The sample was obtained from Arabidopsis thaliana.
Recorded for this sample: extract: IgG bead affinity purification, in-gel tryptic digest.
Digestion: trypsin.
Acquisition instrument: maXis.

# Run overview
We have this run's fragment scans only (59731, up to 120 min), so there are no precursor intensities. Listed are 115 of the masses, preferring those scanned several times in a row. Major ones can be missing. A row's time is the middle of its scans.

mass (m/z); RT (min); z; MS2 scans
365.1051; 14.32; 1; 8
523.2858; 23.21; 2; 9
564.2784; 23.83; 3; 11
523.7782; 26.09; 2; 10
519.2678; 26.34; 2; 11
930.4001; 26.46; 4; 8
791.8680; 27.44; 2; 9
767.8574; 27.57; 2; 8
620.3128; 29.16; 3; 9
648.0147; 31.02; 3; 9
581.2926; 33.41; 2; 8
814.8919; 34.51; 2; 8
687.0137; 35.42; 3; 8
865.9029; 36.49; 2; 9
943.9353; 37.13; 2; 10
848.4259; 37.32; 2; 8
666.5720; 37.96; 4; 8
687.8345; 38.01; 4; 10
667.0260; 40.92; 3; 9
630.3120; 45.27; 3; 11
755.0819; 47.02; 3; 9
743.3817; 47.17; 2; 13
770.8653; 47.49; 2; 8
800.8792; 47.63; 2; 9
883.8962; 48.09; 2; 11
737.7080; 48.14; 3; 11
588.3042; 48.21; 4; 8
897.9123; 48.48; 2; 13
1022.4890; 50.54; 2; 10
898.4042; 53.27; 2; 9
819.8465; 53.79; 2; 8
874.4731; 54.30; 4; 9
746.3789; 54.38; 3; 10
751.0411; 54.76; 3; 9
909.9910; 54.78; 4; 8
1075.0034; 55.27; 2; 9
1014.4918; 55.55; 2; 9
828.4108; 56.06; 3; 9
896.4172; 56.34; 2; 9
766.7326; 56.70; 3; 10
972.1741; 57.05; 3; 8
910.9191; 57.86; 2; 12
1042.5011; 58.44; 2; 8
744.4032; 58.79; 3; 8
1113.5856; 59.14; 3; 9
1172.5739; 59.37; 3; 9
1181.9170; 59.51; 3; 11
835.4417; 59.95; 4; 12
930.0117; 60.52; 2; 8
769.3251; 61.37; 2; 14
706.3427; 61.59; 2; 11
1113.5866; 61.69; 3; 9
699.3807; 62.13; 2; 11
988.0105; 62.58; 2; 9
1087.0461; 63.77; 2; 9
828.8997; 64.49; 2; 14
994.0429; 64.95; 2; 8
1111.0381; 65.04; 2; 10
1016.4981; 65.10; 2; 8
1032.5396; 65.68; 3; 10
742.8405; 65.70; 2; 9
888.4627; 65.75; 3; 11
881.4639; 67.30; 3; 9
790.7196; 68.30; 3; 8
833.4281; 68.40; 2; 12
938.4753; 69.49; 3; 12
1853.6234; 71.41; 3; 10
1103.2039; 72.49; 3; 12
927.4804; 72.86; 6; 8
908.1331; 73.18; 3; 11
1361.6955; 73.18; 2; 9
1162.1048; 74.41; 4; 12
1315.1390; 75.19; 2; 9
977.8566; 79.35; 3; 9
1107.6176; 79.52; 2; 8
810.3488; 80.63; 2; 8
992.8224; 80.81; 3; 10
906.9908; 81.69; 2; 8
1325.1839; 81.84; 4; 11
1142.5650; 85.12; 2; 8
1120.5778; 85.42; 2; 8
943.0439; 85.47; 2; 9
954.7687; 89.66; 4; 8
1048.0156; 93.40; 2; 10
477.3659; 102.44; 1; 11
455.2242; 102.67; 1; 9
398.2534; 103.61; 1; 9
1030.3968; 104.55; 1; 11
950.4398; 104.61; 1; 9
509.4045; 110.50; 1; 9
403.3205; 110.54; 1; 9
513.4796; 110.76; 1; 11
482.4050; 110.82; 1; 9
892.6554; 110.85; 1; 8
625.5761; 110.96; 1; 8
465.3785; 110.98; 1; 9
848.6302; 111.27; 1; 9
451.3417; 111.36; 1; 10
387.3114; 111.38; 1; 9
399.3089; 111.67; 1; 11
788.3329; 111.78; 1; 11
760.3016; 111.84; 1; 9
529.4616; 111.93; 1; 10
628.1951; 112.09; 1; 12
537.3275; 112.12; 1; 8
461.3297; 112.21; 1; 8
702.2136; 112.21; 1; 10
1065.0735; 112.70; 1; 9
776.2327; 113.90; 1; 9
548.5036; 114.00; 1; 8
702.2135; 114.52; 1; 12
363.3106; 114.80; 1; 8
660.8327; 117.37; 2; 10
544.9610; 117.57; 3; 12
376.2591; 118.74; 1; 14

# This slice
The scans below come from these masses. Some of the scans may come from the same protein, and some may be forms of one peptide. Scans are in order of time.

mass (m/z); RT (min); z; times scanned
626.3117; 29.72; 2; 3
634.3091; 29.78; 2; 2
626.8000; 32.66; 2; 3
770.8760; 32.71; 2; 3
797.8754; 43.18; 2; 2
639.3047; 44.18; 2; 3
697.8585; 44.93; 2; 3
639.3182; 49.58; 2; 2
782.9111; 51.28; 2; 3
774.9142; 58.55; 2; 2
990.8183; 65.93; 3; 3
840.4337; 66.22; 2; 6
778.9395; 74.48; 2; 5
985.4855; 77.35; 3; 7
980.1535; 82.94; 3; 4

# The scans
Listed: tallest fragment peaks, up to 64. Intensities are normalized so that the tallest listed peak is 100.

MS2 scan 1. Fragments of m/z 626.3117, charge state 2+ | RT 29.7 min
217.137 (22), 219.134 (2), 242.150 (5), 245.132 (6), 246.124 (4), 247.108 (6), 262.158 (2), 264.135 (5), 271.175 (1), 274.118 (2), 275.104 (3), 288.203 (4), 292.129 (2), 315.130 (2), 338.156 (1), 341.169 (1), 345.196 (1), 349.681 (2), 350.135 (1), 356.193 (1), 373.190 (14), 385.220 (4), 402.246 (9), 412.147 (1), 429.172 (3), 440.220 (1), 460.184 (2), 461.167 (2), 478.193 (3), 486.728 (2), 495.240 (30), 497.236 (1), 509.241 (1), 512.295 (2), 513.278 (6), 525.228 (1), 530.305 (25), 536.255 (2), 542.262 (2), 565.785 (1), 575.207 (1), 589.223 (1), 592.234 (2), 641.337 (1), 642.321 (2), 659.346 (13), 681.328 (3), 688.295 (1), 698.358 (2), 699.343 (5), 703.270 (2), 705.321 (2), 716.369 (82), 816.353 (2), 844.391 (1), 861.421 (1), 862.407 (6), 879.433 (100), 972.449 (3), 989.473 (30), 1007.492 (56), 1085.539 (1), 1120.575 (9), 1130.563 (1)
Assigned peaks: 288.20 (y2 +IR); 402.25 (y3 +N); 530.31 (y4 +Q); 659.35 (y5 +E); 716.37 (y6 +G); 879.43 (y7 +Y); 440.22 (y7^2); 1007.49 (y8 +Q); 1120.58 (y9 +L); 245.13 (b2 +ML); 373.19 (b3 +Q); 536.26 (b4 +Y); 271.18 (y2-NH3); 385.22 (y3-NH3); 512.30 (y4-H2O); 513.28 (y4-NH3); 641.34 (y5-H2O); 642.32 (y5-NH3); 698.36 (y6-H2O); 699.34 (y6-NH3); 349.68 (y6-H2O^2); 861.42 (y7-H2O); 862.41 (y7-NH3); 989.47 (y8-H2O); 495.24 (y8-H2O^2); 217.14 (a2); 345.20 (a3); 242.15 (LQ internal); 264.14 (QY-CO internal); 292.13 (QY internal); 315.13 (GEQ internal); 350.14 (YGE internal); 356.19 (QNI internal); 429.17 (GEQN internal); 478.19 (QYGE internal)
Interpretation: MLQYGEQNIR
Confidence in the match: secure, 99%
From: 26S proteasome non-ATPase regulatory subunit 2 homolog A (RPN1A, Q9SIV2)

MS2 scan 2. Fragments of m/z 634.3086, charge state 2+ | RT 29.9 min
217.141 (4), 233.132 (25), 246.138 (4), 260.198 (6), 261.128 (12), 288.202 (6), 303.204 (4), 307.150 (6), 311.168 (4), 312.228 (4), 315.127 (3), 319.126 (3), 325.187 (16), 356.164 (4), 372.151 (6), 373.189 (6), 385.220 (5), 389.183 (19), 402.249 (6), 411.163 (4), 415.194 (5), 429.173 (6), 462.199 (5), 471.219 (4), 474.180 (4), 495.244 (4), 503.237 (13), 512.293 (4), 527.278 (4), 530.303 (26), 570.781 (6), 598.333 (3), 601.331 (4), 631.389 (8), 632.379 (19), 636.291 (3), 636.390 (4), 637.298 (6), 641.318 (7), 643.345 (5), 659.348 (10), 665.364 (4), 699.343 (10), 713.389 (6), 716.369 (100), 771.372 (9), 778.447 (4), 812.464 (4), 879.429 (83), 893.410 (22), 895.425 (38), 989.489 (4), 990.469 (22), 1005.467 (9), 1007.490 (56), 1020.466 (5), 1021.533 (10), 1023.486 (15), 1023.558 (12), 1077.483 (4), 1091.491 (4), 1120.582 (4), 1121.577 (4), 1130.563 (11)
Relative to scan 1, the neutral mass is about 15.99 Da heavier. The peaks in common include that scan's y2, y3, y4, y5, y6, y7, y8 and y9. Moved by the same mass: scan 1's b2 to 261.13, b3 to 389.18.
Assigned peaks: 288.20 (y2 +IR); 402.25 (y3 +N); 530.30 (y4 +Q); 659.35 (y5 +E); 716.37 (y6 +G); 879.43 (y7 +Y); 1007.49 (y8 +Q); 1120.58 (y9 +L); 261.13 (b2 +M(ox)L); 389.18 (b3 +Q); 385.22 (y3-NH3); 512.29 (y4-H2O); 699.34 (y6-NH3); 989.49 (y8-H2O); 990.47 (y8-NH3); 495.24 (y8-H2O^2); 325.19 (b3-CH4SO); 233.13 (a2); 372.15 (EQN internal); 429.17 (GEQN internal); 1121.58 (y9 iso1)
Interpretation: M(ox)LQYGEQNIR
Confidence in the match: secure, 99%
From: 26S proteasome non-ATPase regulatory subunit 2 homolog A (RPN1A, Q9SIV2)

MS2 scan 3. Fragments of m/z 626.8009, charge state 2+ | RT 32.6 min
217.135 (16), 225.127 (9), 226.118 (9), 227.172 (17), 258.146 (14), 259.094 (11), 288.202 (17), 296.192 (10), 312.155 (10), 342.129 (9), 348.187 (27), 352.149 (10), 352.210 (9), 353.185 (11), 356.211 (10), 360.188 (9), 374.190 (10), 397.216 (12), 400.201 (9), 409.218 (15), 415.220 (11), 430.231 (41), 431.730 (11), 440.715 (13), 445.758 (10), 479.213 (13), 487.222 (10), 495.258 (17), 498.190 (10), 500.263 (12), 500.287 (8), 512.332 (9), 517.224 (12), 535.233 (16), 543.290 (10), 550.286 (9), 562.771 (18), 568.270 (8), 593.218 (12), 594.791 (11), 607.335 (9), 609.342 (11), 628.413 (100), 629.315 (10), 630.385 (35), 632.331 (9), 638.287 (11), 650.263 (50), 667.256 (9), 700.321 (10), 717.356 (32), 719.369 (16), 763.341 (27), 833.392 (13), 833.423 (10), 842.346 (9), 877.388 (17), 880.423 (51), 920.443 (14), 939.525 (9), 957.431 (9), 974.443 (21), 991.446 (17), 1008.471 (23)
Against scan 1, this peptide measures about 0.98 Da heavier. Recurring here: that scan's y2. Shifted by that mass, divided by the ion's charge: scan 1's y6 to 717.36, y7 to 880.42, y7^2 to 440.72, y8 to 1008.47.
Assigned peaks: 288.20 (y2 +IR); 717.36 (y6); 880.42 (y7 +Y); 440.72 (y7^2); 1008.47 (y8 +Q); 700.32 (y6-NH3); 991.45 (y8-NH3); 217.14 (a2)
Interpretation: MLQYGEQN(deam)IR
Confidence in the match: uncertain, 50%
Could also be: something else (uncertain, 50%)
From: 26S proteasome non-ATPase regulatory subunit 2 homolog A (RPN1A, Q9SIV2), if the peptide is right

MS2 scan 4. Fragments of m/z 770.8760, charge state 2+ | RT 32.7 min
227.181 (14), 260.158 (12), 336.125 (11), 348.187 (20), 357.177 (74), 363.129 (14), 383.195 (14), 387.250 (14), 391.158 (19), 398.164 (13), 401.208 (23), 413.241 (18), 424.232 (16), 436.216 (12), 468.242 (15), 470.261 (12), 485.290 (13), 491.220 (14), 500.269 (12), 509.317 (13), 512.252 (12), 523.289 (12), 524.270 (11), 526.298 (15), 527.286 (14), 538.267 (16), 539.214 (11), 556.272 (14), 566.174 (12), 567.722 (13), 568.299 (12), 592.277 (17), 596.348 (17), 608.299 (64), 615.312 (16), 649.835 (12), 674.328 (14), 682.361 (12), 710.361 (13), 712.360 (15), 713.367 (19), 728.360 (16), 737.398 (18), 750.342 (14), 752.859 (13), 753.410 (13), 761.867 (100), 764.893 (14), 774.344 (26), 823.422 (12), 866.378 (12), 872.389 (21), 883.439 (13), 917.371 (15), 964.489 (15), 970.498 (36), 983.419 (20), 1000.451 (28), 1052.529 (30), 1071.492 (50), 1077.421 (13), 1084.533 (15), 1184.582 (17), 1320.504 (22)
Assigned peaks: 526.30 (y4); 712.36 (y6 +GE); 872.39 (y7 +C(cam)); 1000.45 (y8 +Q); 1071.49 (y9 +A); 1184.58 (y10 +L); 357.18 (b3 +QDL); 470.26 (b4 +L); 983.42 (y8-NH3); 523.29 (b5-H2O); 524.27 (b5-NH3); 761.87 (parent-H2O^2); 413.24 (DLLA internal)
Interpretation: QDLLAQC(cam)GEHLEK
Confidence in the match: secure, 99%
From: 26S proteasome non-ATPase regulatory subunit 2 homolog A (RPN1A, Q9SIV2)

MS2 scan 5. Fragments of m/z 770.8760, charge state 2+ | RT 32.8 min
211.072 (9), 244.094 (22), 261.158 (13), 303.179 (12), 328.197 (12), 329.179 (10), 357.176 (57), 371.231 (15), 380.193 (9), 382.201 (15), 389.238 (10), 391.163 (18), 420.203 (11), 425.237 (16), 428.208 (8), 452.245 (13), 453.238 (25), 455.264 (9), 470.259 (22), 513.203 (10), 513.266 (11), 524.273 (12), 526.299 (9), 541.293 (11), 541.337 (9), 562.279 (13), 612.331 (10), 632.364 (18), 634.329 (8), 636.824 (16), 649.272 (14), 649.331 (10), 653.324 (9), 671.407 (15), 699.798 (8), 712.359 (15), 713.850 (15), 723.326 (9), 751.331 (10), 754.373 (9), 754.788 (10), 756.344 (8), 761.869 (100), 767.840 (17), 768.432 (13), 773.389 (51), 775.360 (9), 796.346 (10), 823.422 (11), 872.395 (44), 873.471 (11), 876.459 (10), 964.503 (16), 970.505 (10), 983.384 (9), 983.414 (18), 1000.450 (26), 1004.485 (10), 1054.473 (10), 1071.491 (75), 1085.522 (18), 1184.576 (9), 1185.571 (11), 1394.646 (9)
Same precursor as scan 4 and at about the same time. Recurring here: scan 4's b3, b4, y4, y6, y7, y8, y9 and y10.
Assigned peaks: 389.24 (y3 +LEK); 526.30 (y4 +H); 712.36 (y6 +GE); 872.40 (y7 +C(cam)); 1000.45 (y8 +Q); 1071.49 (y9 +A); 1184.58 (y10 +L); 649.33 (y11^2 +L); 244.09 (b2 +QD); 357.18 (b3 +L); 470.26 (b4 +L); 541.29 (b5 +A); 1394.65 (b12); 371.23 (y3-H2O); 983.41 (y8-NH3); 1054.47 (y9-NH3); 452.25 (b4-H2O); 453.24 (b4-NH3); 524.27 (b5-NH3); 329.18 (a3); 761.87 (parent-H2O^2); 380.19 (EHL internal); 1185.57 (y10 iso1)
Interpretation: QDLLAQC(cam)GEHLEK
Confidence in the match: secure, 99%
From: 26S proteasome non-ATPase regulatory subunit 2 homolog A (RPN1A, Q9SIV2)

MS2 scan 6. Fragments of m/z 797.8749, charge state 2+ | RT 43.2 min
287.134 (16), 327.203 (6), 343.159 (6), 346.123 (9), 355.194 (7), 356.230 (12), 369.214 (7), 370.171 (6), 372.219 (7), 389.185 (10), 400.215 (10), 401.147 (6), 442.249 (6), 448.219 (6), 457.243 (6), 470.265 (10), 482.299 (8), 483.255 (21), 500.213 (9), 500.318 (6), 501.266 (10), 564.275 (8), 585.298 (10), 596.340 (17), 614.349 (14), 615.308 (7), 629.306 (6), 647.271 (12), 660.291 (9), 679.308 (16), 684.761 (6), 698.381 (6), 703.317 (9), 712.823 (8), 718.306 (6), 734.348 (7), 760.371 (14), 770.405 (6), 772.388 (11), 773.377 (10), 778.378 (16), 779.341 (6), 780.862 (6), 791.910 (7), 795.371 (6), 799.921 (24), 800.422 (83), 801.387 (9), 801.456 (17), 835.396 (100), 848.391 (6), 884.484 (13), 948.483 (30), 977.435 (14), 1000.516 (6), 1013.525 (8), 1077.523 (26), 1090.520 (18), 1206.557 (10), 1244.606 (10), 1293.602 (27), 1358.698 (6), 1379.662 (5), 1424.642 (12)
Assigned peaks: 564.28 (y4); 679.31 (y5 +D); 778.38 (y6 +V); 835.40 (y7 +G); 948.48 (y8 +L); 1077.52 (y9 +E); 1206.56 (y10 +E); 1293.60 (y11 +S); 1424.64 (y12 +M); 712.82 (y12^2); 389.19 (b4); 647.27 (b6 +EE); 400.22 (y3-NH3); 615.31 (y5-CH4SO); 760.37 (y6-H2O); 884.48 (y8-CH4SO); 1013.53 (y9-CH4SO); 500.21 (b5-H2O); 346.12 (SEE internal)
Interpretation: VAMSEELGVDM(ox)EIR
Confidence in the match: secure, 99%
From: 26S proteasome non-ATPase regulatory subunit 2 homolog A (RPN1A, Q9SIV2)

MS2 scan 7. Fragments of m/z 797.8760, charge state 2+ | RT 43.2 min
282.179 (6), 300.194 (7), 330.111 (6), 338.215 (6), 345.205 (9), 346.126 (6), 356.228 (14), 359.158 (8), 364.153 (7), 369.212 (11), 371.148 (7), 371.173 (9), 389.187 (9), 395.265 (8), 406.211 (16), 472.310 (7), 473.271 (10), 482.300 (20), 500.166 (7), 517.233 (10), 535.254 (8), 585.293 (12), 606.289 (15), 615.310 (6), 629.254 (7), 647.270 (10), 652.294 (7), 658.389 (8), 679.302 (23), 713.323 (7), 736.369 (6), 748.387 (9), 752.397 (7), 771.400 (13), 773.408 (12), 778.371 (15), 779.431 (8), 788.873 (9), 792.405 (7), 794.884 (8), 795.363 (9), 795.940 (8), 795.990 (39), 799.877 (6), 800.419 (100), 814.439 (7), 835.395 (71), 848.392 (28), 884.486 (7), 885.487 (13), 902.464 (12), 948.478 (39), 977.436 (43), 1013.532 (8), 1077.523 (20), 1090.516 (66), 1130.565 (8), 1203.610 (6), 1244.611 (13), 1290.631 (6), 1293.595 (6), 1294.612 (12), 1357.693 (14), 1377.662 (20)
The same precursor as scan 6 and at about the same time. The peaks in common include that scan's b4, b6, y5, y6, y7, y8, y9 and y11.
Assigned peaks: 679.30 (y5); 778.37 (y6 +V); 835.40 (y7 +G); 948.48 (y8 +L); 1077.52 (y9 +E); 1293.60 (y11 +SE); 389.19 (b4); 647.27 (b6 +EE); 615.31 (y5-CH4SO); 771.40 (y7-CH4SO); 884.49 (y8-CH4SO); 371.17 (b4-H2O); 629.25 (b6-H2O); 788.87 (parent-H2O^2); 346.13 (SEE internal)
Interpretation: VAMSEELGVDM(ox)EIR
Confidence in the match: secure, 99%
From: 26S proteasome non-ATPase regulatory subunit 2 homolog A (RPN1A, Q9SIV2)

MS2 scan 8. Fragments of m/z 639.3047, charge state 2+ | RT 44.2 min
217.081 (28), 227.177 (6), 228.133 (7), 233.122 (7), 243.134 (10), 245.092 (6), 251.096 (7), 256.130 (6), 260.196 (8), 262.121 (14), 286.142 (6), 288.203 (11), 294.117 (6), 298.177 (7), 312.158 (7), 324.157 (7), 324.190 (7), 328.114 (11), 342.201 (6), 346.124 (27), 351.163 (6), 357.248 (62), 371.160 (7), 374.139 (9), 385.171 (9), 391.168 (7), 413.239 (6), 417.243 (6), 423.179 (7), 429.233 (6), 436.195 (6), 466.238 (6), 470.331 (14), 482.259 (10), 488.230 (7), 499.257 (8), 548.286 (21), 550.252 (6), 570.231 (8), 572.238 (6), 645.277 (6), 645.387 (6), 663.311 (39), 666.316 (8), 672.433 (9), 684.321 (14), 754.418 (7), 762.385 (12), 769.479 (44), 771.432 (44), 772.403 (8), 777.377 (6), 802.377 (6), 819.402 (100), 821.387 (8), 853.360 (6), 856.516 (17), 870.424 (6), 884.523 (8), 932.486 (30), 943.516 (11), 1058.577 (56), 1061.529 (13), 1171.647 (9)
Assigned peaks: 288.20 (y2 +IR); 417.24 (y3 +E); 548.29 (y4 +M); 663.31 (y5 +D); 762.39 (y6 +V); 819.40 (y7 +G); 932.49 (y8 +L); 1061.53 (y9 +E); 217.08 (b2 +SE); 346.12 (b3 +E); 802.38 (y7-NH3); 328.11 (b3-H2O)
Interpretation: SEELGVDMEIR
Confidence in the match: secure, 99%
From: 26S proteasome non-ATPase regulatory subunit 2 homolog A (RPN1A, Q9SIV2)

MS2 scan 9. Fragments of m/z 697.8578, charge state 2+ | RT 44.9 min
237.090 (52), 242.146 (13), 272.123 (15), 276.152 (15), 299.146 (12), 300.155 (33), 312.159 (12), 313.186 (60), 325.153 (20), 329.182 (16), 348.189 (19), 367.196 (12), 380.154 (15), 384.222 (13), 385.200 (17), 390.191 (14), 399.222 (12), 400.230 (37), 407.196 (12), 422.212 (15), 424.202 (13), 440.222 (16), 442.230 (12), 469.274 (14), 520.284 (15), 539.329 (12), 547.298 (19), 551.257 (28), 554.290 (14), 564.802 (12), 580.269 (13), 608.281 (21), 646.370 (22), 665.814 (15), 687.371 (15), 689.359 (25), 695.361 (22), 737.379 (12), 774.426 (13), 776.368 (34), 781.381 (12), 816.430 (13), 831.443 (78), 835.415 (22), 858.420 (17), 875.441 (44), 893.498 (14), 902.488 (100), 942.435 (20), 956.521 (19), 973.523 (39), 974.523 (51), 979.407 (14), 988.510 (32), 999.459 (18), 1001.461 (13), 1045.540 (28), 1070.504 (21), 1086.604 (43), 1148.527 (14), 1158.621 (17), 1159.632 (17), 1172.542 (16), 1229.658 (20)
Assigned peaks: 237.09 (y2 +AM(ox)); 407.20 (y4 +GL); 520.28 (y5 +L); 551.26 (b5); 608.28 (b6 +G); 776.37 (b8 +PA); 875.44 (b9 +V); 988.51 (b10 +L); 1045.54 (b11 +G); 1158.62 (b12 +L); 1229.66 (b13 +A); 858.42 (b9-NH3); 689.36 (parent-NH3^2); 1159.63 (b12 iso1)
Interpretation: GDIHQGPAVLGLAM(ox)
Confidence in the match: uncertain, 50%
Could also be: GDIHQGPAVIGLAM(ox) (uncertain, 50%)
Leucine and isoleucine cannot be told apart here.
From: 26S proteasome non-ATPase regulatory subunit 2 homolog A (RPN1A, Q9SIV2) (or a close relative)

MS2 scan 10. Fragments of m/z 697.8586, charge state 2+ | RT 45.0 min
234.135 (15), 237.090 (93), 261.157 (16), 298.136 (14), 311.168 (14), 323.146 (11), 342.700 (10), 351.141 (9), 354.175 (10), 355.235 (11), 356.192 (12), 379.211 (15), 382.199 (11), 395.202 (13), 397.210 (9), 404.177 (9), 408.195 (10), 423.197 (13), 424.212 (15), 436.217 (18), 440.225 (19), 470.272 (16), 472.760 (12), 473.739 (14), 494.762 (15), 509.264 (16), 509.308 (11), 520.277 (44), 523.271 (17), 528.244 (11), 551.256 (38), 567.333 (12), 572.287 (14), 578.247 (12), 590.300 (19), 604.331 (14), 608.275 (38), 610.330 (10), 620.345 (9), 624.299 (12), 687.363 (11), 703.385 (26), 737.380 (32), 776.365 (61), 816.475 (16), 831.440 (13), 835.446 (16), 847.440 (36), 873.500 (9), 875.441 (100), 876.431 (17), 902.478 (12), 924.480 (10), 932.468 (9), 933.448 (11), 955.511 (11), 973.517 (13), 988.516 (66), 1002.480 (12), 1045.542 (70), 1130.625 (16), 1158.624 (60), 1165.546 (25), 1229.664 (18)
Assigned peaks: 237.09 (y2 +AM(ox)); 520.28 (y5 +LGL); 423.20 (b4); 551.26 (b5 +Q); 608.28 (b6 +G); 776.37 (b8 +PA); 875.44 (b9 +V); 988.52 (b10 +L); 494.76 (b10^2); 1045.54 (b11 +G); 523.27 (b11^2); 1158.62 (b12 +L); 1229.66 (b13 +A); 395.20 (a4); 847.44 (a9); 1130.63 (a12); 323.15 (HQG internal); 354.18 (QGPA internal); 355.24 (LGLA internal)
Interpretation: GDIHQGPAVLGLAM(ox)
Confidence in the match: uncertain, 50%
Could also be: GDIHQGPAVIGLAM(ox) (uncertain, 50%)
Leucine and isoleucine cannot be told apart here.
From: 26S proteasome non-ATPase regulatory subunit 2 homolog A (RPN1A, Q9SIV2) (or a close relative)

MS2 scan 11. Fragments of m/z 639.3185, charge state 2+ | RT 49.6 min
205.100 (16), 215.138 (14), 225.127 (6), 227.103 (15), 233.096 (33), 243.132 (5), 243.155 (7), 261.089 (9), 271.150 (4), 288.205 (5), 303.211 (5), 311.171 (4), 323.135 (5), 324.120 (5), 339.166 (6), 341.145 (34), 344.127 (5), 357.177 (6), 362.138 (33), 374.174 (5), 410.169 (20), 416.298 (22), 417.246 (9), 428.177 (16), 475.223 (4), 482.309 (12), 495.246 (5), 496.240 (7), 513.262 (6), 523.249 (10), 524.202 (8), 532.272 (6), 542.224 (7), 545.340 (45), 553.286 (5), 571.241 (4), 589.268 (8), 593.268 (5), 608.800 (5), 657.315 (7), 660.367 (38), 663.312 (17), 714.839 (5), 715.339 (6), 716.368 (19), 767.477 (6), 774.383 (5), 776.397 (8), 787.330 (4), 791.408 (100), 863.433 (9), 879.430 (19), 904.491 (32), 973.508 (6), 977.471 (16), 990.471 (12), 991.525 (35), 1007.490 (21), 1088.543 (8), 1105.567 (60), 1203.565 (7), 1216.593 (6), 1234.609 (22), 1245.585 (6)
Assigned peaks: 288.21 (y2 +IR); 716.37 (y6); 879.43 (y7 +Y); 1007.49 (y8 +Q); 271.15 (b2 +(+26)-ML); 990.47 (y8-NH3); 495.25 (y8-H2O^2); 243.16 (a2)
Interpretation: (+26)-MLQYGEQNIR
Confidence in the match: outside chance, 35%
Could also be: something else (favoured, 65%)
From: 26S proteasome non-ATPase regulatory subunit 2 homolog A (RPN1A, Q9SIV2), if the peptide is right

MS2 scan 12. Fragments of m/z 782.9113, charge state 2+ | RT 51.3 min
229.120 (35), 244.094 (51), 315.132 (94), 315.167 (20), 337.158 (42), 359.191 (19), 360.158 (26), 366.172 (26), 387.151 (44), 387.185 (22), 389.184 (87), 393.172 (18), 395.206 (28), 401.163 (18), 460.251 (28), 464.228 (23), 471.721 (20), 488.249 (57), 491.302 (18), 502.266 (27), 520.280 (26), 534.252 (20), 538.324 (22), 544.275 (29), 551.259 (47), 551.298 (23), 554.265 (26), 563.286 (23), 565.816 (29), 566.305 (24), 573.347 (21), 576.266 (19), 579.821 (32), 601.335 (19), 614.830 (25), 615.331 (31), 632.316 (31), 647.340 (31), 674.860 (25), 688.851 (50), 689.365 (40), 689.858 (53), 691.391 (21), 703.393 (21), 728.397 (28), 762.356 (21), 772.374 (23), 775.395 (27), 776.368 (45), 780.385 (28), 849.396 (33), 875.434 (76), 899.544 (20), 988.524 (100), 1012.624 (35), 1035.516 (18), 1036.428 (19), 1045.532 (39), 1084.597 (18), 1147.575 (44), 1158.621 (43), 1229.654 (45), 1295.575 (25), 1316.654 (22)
Assigned peaks: 520.28 (y5); 551.26 (b5); 776.37 (b8 +GPA); 875.43 (b9 +V); 988.52 (b10 +L); 1045.53 (b11 +G); 1158.62 (b12 +L); 579.82 (b12^2); 1229.65 (b13 +A); 615.33 (b13^2); 688.85 (b14^2 +M(ox)); 389.18 (y4-H2O)
Interpretation: GDIHQGPAVLGLAM(ox)VA
Confidence in the match: uncertain, 50%
Could also be: GDIHQGPAVIGLAM(ox)VA (uncertain, 50%)
Leucine and isoleucine cannot be told apart here.
From: 26S proteasome non-ATPase regulatory subunit 2 homolog A (RPN1A, Q9SIV2) (or a close relative)

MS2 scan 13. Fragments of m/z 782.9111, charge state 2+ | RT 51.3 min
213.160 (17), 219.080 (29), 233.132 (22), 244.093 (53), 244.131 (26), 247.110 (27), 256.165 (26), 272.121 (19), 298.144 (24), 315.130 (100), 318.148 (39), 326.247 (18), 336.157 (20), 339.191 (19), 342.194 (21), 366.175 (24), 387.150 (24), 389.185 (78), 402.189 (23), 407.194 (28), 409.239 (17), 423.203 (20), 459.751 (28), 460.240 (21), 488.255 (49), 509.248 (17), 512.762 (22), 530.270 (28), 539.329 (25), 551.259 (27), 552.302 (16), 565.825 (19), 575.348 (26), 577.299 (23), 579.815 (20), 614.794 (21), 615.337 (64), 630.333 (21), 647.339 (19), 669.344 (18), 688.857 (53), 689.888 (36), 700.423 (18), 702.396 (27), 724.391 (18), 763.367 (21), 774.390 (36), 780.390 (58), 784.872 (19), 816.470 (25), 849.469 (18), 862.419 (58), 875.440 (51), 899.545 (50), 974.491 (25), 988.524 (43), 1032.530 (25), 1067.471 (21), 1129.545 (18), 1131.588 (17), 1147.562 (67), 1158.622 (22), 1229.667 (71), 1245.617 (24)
Assigned peaks: 336.16 (y3 +M(ox)VA); 407.19 (y4 +A); 577.30 (y6 +GL); 423.20 (b4); 551.26 (b5 +Q); 875.44 (b9); 988.52 (b10 +L); 1158.62 (b12 +GL); 579.82 (b12^2); 1229.67 (b13 +A); 615.34 (b13^2); 688.86 (b14^2 +M(ox)); 318.15 (y3-H2O); 389.19 (y4-H2O); 774.39 (parent-NH3^2); 366.18 (DIH internal)
Interpretation: GDIHQGPAVLGLAM(ox)VA
Confidence in the match: uncertain, 45%
Could also be: GDIHQGPAVIGLAM(ox)VA (uncertain, 45%)
Leucine and isoleucine cannot be told apart here.
From: 26S proteasome non-ATPase regulatory subunit 2 homolog A (RPN1A, Q9SIV2) (or a close relative)

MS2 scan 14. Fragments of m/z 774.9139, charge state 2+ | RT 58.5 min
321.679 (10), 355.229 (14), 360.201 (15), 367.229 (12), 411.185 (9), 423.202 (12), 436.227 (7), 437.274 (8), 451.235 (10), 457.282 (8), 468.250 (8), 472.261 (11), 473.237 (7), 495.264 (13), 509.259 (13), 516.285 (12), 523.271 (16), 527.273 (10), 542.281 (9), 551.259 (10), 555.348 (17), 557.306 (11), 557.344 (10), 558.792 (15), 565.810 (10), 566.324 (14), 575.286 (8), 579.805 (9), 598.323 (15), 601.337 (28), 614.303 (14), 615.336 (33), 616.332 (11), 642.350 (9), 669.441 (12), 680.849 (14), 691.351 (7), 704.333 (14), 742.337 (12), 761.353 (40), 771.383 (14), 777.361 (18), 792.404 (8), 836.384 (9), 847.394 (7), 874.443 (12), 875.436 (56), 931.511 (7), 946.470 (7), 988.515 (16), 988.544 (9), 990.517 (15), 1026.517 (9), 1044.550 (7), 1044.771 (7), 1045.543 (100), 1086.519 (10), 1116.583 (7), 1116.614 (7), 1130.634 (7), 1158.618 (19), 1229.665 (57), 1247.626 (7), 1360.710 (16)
Assigned peaks: 423.20 (b4); 551.26 (b5 +Q); 875.44 (b9); 988.52 (b10 +L); 1045.54 (b11 +G); 523.27 (b11^2); 1158.62 (b12 +L); 1229.67 (b13 +A); 615.34 (b13^2); 1360.71 (b14 +M); 680.85 (b14^2); 1130.63 (a12); 436.23 (IHQG internal)
Interpretation: GDIHQGPAVLGLAMVA
Confidence in the match: uncertain, 50%
Could also be: GDIHQGPAVIGLAMVA (uncertain, 50%)
Leucine and isoleucine cannot be told apart here.
From: 26S proteasome non-ATPase regulatory subunit 2 homolog A (RPN1A, Q9SIV2) (or a close relative)

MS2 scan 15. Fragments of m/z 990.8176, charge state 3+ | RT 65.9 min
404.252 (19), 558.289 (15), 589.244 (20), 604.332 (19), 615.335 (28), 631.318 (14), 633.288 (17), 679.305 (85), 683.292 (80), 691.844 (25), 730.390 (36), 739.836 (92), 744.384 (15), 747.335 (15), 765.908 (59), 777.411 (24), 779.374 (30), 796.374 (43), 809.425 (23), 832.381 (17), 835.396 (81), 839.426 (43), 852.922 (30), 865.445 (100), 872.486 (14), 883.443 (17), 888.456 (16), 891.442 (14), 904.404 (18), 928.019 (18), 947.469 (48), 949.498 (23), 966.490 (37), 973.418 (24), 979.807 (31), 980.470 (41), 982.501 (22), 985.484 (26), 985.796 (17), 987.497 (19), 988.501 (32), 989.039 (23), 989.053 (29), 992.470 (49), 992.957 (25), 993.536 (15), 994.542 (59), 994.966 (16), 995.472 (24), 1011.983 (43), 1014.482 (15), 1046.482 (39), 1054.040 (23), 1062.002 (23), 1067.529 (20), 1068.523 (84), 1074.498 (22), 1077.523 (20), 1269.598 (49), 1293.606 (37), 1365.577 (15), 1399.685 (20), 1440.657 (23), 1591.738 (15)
Compared with scan 7, the neutral mass is about 1375.69 Da heavier. Shared peaks include that scan's y5, y7, y9 and y11.
Assigned peaks: 679.31 (y5); 835.40 (y7 +GV); 1077.52 (y9 +EL); 1293.61 (y11 +SE); 1399.69 (y26^2); 615.34 (b13^2); 730.39 (b15^2 +MV); 765.91 (b16^2 +A); 839.43 (b17^2 +M(ox)); 947.47 (b19^2 +SE); 1011.98 (b20^2 +E); 1068.52 (b21^2 +L); 747.34 (y13-H2O^2)
Interpretation: GDIHQGPAVLGLAMVAM(ox)SEELGVDM(ox)EIR
Confidence in the match: probable, 90%
From: 26S proteasome non-ATPase regulatory subunit 2 homolog A (RPN1A, Q9SIV2)
Likely also present: NM(ox)ITGTSQADC(cam)AVLIIDSTTGGFEAGISK (3+), giving 404.25 (y4); 604.33 (y6); 865.45 (y9); 966.49 (y10); 1067.53 (y11); 1269.60 (y13); 1365.58 (b13); 1591.74 (b15)

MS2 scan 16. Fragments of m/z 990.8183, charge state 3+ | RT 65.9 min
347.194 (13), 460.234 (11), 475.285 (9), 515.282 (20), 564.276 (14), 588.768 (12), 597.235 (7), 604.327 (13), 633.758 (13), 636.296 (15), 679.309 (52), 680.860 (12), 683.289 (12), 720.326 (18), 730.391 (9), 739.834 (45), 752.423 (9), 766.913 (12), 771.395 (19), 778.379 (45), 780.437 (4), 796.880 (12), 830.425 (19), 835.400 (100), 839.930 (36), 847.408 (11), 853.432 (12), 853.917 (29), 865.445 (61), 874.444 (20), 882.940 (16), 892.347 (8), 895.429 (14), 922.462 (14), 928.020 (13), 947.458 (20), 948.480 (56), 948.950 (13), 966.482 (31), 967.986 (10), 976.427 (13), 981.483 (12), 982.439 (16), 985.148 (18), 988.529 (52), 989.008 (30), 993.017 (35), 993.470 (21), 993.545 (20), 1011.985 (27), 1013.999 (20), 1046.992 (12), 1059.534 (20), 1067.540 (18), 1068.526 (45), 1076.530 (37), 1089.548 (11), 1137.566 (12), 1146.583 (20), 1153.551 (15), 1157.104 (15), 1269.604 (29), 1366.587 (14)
Same precursor as scan 15 and at about the same time. The peaks in common include scan 15's b15^2, b19^2, b20^2, b21^2, y5 and y7.
Assigned peaks: 564.28 (y4); 679.31 (y5 +D); 778.38 (y6 +V); 835.40 (y7 +G); 948.48 (y8 +L); 988.53 (b10); 680.86 (b14^2); 730.39 (b15^2 +V); 882.94 (b18^2 +AM(ox)S); 947.46 (b19^2 +E); 1011.99 (b20^2 +E); 1068.53 (b21^2 +L); 1146.58 (b23^2 +GV); 1059.53 (y9-H2O); 796.88 (y14-H2O^2); 1089.55 (y20-NH3^2); 830.43 (b17-H2O^2); 874.44 (b18-NH3^2); 1137.57 (b23-H2O^2); 985.15 (parent-NH3^3)
Interpretation: GDIHQGPAVLGLAMVAM(ox)SEELGVDM(ox)EIR
Confidence in the match: probable, 90%
From: 26S proteasome non-ATPase regulatory subunit 2 homolog A (RPN1A, Q9SIV2)
Likely also present: NM(ox)ITGTSQADC(cam)AVLIIDSTTGGFEAGISK (3+), giving 475.29 (y5); 604.33 (y6); 865.45 (y9); 1067.54 (y11); 1269.60 (y13)

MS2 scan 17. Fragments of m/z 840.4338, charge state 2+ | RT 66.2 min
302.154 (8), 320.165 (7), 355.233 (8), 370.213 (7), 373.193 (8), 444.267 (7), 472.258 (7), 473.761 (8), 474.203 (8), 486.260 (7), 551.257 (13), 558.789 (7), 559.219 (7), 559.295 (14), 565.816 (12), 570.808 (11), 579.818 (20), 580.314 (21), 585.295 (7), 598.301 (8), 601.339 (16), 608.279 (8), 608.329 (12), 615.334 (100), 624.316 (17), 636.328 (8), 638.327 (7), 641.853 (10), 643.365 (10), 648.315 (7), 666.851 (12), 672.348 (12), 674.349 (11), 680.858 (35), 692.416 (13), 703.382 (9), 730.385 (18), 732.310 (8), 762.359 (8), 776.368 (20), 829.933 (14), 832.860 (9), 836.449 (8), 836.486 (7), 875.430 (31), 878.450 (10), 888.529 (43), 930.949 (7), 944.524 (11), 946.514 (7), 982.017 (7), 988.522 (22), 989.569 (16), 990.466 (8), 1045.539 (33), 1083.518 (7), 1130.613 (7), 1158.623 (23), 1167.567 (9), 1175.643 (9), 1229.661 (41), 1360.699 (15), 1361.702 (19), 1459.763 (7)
Assigned peaks: 320.17 (y3 +VAM); 551.26 (b5); 608.28 (b6 +G); 776.37 (b8 +PA); 875.43 (b9 +V); 988.52 (b10 +L); 1045.54 (b11 +G); 1158.62 (b12 +L); 579.82 (b12^2); 1229.66 (b13 +A); 615.33 (b13^2); 1360.70 (b14 +M); 680.86 (b14^2); 1459.76 (b15 +V); 730.39 (b15^2); 302.15 (y3-H2O); 570.81 (b12-H2O^2); 672.35 (b14-NH3^2); 355.23 (LGLA internal); 580.31 (b12^2 iso1); 1361.70 (b14 iso1)
Interpretation: GDIHQGPAVLGLAMVAM
Confidence in the match: uncertain, 50%
Could also be: GDIHQGPAVIGLAMVAM (uncertain, 50%)
Leucine and isoleucine cannot be told apart here.
From: 26S proteasome non-ATPase regulatory subunit 2 homolog A (RPN1A, Q9SIV2) (or a close relative)

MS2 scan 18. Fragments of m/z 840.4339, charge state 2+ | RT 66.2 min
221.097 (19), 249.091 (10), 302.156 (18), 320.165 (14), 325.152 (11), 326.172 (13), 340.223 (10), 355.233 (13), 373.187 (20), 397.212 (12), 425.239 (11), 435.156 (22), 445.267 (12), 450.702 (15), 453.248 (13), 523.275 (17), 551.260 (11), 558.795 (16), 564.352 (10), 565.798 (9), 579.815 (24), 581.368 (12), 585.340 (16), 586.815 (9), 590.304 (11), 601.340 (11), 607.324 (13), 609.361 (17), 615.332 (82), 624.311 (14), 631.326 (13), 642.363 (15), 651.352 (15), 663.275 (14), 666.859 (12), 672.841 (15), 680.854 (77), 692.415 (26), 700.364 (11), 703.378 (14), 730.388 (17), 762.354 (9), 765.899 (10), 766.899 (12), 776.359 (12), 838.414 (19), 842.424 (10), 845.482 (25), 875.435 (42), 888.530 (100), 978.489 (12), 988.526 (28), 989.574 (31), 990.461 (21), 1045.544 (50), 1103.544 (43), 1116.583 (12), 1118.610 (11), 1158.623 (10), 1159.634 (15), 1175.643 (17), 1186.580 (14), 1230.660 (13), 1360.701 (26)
Assigned peaks: 221.10 (y2 +AM); 320.17 (y3 +V); 551.26 (b5); 776.36 (b8 +GPA); 875.44 (b9 +V); 988.53 (b10 +L); 1045.54 (b11 +G); 523.28 (b11^2); 1158.62 (b12 +L); 579.82 (b12^2); 615.33 (b13^2 +A); 1360.70 (b14 +M); 680.85 (b14^2); 730.39 (b15^2 +V); 765.90 (b16^2 +A); 355.23 (LGLA internal); 373.19 (GLAM internal)
Interpretation: GDIHQGPAVLGLAMVAM
Confidence in the match: uncertain, 50%
Could also be: GDIHQGPAVIGLAMVAM (uncertain, 50%)
Leucine and isoleucine cannot be told apart here.
From: 26S proteasome non-ATPase regulatory subunit 2 homolog A (RPN1A, Q9SIV2) (or a close relative)

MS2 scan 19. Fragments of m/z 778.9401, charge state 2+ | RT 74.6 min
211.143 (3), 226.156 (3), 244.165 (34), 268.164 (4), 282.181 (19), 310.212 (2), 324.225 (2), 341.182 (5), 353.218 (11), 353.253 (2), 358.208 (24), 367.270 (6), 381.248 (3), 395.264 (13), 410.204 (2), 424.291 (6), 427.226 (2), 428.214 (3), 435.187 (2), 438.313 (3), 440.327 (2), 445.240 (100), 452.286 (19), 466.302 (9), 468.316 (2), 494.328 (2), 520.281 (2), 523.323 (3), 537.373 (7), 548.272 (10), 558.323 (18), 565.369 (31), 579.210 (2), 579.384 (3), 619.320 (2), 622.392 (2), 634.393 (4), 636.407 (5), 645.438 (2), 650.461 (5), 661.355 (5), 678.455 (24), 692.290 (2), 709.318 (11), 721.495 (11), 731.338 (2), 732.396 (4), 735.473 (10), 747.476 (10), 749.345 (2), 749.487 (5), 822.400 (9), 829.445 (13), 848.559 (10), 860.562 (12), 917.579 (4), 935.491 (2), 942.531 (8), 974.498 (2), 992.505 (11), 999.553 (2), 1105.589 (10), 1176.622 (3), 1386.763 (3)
Assigned peaks: 244.17 (y2 +PK); 358.21 (y3 +N); 445.24 (y4 +S); 558.32 (y5 +I); 709.32 (y6 +C(triox)); 822.40 (y7 +L); 935.49 (y8 +L); 992.51 (y9 +G); 1105.59 (y10 +L); 1176.62 (y11 +A); 1386.76 (y13 +PL); 268.16 (b3 +AVP); 381.25 (b4 +L); 452.29 (b5 +A); 565.37 (b6 +L); 622.39 (b7 +G); 735.47 (b8 +L); 848.56 (b9 +L); 999.55 (b10 +C(triox)); 226.16 (y2-H2O); 341.18 (y3-NH3); 427.23 (y4-H2O); 428.21 (y4-NH3); 692.29 (y6-NH3); 974.50 (y9-H2O); 353.25 (a4); 424.29 (a5); 537.37 (a6); 211.14 (PL internal); 282.18 (PLA internal); 310.21 (VPL internal); 395.26 (PLAL internal); 435.19 (GLLC(triox) internal)
Interpretation: AVPLALGLLC(triox)ISNPK
Confidence in the match: probable, 90%
From: 26S proteasome non-ATPase regulatory subunit 2 homolog A (RPN1A, Q9SIV2) (or a close relative)

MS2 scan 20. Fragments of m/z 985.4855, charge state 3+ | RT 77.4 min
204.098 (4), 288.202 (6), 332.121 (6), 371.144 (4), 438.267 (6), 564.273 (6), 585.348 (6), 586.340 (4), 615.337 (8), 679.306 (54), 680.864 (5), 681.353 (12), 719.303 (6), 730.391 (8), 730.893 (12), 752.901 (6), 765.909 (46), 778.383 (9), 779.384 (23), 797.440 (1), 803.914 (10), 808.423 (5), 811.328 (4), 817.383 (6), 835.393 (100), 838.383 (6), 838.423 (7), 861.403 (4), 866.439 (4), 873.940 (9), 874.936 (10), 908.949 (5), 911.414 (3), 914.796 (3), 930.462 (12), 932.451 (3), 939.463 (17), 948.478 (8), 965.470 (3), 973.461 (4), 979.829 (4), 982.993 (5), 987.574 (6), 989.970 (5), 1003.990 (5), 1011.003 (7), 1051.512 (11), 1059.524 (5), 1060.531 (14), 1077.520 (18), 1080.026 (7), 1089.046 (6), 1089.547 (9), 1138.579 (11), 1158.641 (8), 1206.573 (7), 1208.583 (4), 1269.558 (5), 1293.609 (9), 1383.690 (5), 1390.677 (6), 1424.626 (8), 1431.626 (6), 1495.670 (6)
Compared with scan 15, the neutral mass is about 16.00 Da lighter. Shared peaks include that scan's b13^2, b15^2, b16^2, y5, y7, y9 and y11. Moved by the same mass, divided by the ion's charge: that scan's b19^2 to 939.46, b20^2 to 1003.99, b21^2 to 1060.53.
Assigned peaks: 288.20 (y2 +IR); 564.27 (y4 +M(ox)E); 679.31 (y5 +D); 778.38 (y6 +V); 835.39 (y7 +G); 948.48 (y8 +L); 1077.52 (y9 +E); 1206.57 (y10 +E); 1293.61 (y11 +S); 1424.63 (y12 +M); 1495.67 (y13 +A); 1158.64 (b12); 615.34 (b13^2 +A); 680.86 (b14^2 +M); 730.39 (b15^2 +V); 765.91 (b16^2 +A); 874.94 (b18^2 +MS); 939.46 (b19^2 +E); 1003.99 (b20^2 +E); 1060.53 (b21^2 +L); 1089.05 (b22^2 +G); 1138.58 (b23^2 +V); 1390.68 (b27^2); 817.38 (y7-H2O); 930.46 (y8-H2O); 1059.52 (y9-H2O); 866.44 (b18-NH3^2); 1051.51 (b21-H2O^2); 1080.03 (b22-H2O^2); 979.83 (parent-NH3^3); 730.89 (b15^2 iso1); 1089.55 (b22^2 iso1)
Interpretation: GDIHQGPAVLGLAMVAMSEELGVDM(ox)EIR
Confidence in the match: secure, 99%
From: 26S proteasome non-ATPase regulatory subunit 2 homolog A (RPN1A, Q9SIV2)

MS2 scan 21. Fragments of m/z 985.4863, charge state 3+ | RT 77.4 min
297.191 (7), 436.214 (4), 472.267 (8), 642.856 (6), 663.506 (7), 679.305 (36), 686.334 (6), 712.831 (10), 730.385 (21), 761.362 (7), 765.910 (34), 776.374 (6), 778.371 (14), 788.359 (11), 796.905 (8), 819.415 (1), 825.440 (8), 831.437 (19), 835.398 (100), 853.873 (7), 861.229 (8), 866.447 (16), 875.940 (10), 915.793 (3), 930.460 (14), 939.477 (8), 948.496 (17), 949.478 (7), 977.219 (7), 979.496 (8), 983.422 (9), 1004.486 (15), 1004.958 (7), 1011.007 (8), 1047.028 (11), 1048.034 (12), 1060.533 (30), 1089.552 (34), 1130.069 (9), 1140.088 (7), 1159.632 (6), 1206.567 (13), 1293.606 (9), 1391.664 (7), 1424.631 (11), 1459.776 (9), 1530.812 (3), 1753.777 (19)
Same precursor as scan 20 and at about the same time. Shared peaks include that scan's b21^2, y5, y6, y7, y8, y10, y11 and y12.
Assigned peaks: 679.31 (y5); 778.37 (y6 +V); 835.40 (y7 +G); 948.50 (y8 +L); 1206.57 (y10 +EE); 1293.61 (y11 +S); 1424.63 (y12 +M); 712.83 (y12^2); 776.37 (b8); 1459.78 (b15); 730.39 (b15^2); 1530.81 (b16 +A); 765.91 (b16^2); 831.44 (b17^2 +M); 939.48 (b19^2 +SE); 1060.53 (b21^2 +EL); 761.36 (y6-NH3); 930.46 (y8-H2O); 866.45 (b18-NH3^2); 1130.07 (b23-NH3^2); 979.50 (parent-H2O^3)
Interpretation: GDIHQGPAVLGLAMVAMSEELGVDM(ox)EIR
Confidence in the match: probable, 90%
From: 26S proteasome non-ATPase regulatory subunit 2 homolog A (RPN1A, Q9SIV2)

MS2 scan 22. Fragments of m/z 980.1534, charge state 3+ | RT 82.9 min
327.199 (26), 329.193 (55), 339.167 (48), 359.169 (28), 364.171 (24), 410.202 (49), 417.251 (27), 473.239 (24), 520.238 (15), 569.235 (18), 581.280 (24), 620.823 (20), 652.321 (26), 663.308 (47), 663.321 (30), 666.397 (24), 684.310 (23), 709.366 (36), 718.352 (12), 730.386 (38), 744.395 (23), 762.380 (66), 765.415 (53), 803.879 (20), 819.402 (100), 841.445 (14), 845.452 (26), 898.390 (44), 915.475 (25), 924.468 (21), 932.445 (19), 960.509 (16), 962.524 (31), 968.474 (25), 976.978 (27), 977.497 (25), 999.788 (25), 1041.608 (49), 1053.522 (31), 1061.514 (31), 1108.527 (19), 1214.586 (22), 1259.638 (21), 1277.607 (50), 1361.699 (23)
Against scan 20, this peptide measures about 16.00 Da lighter. Recurring here: that scan's b15^2. Moved by the same mass: that scan's y5 to 663.31, y6 to 762.38, y7 to 819.40, y9 to 1061.51, y11 to 1277.61.
Assigned peaks: 417.25 (y3 +EIR); 663.31 (y5 +DM); 762.38 (y6 +V); 819.40 (y7 +G); 410.20 (y7^2); 1061.51 (y9 +EL); 1277.61 (y11 +SE); 730.39 (b15^2); 915.48 (y8-NH3)
Interpretation: GDIHQGPAVLGLAMVAMSEELGVDMEIR
Confidence in the match: probable, 90%
From: 26S proteasome non-ATPase regulatory subunit 2 homolog A (RPN1A, Q9SIV2)

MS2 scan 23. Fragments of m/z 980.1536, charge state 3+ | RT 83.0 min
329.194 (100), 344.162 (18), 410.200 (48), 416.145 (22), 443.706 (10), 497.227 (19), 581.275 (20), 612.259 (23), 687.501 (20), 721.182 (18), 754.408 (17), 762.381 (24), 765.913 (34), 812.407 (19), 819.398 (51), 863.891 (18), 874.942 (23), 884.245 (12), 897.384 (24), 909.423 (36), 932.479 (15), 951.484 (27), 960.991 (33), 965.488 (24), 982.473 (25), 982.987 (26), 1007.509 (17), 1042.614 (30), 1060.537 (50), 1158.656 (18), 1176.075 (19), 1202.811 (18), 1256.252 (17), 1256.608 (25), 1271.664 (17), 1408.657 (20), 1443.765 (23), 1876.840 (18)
Same precursor as scan 22 and at about the same time. Recurring here: scan 22's y6, y7 and y7^2.
Assigned peaks: 762.38 (y6); 819.40 (y7 +G); 410.20 (y7^2); 932.48 (y8 +L); 1408.66 (y12); 765.91 (b16^2); 874.94 (b18^2 +MS); 1060.54 (b21^2 +EEL); 344.16 (b7-H2O^2)
Interpretation: GDIHQGPAVLGLAMVAMSEELGVDMEIR
Confidence in the match: uncertain, 60%
Could also be: something else (uncertain, 40%)
From: 26S proteasome non-ATPase regulatory subunit 2 homolog A (RPN1A, Q9SIV2), if the peptide is right

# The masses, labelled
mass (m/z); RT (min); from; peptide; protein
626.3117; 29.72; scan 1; MLQYGEQNIR; RPN1A
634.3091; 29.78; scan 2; M(ox)LQYGEQNIR; RPN1A
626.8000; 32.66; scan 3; MLQYGEQN(deam)IR (uncertain); RPN1A, if the peptide is right
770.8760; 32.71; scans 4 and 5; QDLLAQC(cam)GEHLEK; RPN1A
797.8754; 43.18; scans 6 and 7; VAMSEELGVDM(ox)EIR; RPN1A
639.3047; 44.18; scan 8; SEELGVDMEIR; RPN1A
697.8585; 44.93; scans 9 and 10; GDIHQGPAVLGLAM(ox) (I or L uncertain); RPN1A (or a close relative)
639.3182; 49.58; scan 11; (+26)-MLQYGEQNIR (only a guess); RPN1A, if the peptide is right
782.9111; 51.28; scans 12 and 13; GDIHQGPAVLGLAM(ox)VA (I or L uncertain); RPN1A (or a close relative)
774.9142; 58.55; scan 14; GDIHQGPAVLGLAMVA (I or L uncertain); RPN1A (or a close relative)
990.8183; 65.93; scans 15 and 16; GDIHQGPAVLGLAMVAM(ox)SEELGVDM(ox)EIR; RPN1A
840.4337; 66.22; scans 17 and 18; GDIHQGPAVLGLAMVAM (I or L uncertain); RPN1A (or a close relative)
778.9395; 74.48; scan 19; AVPLALGLLC(triox)ISNPK; RPN1A (or a close relative)
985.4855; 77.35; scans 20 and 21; GDIHQGPAVLGLAMVAMSEELGVDM(ox)EIR; RPN1A
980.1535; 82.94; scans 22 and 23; GDIHQGPAVLGLAMVAMSEELGVDMEIR; RPN1A

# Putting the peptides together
- Scans 1, 2, 4, 5, 6, 7, 8, 9, 10, 12, 13, 14, 15, 16, 17, 18, 19, 20, 21 and 22: 9 peptides of 26S proteasome non-ATPase regulatory subunit 2 homolog A (RPN1A, Q9SIV2). These scans cover residues 615-655, 660-669 and 671-685 of its 891 residues. 4 of the peptides could also come from a close relative. Scans 3, 11 and 23 may belong here too.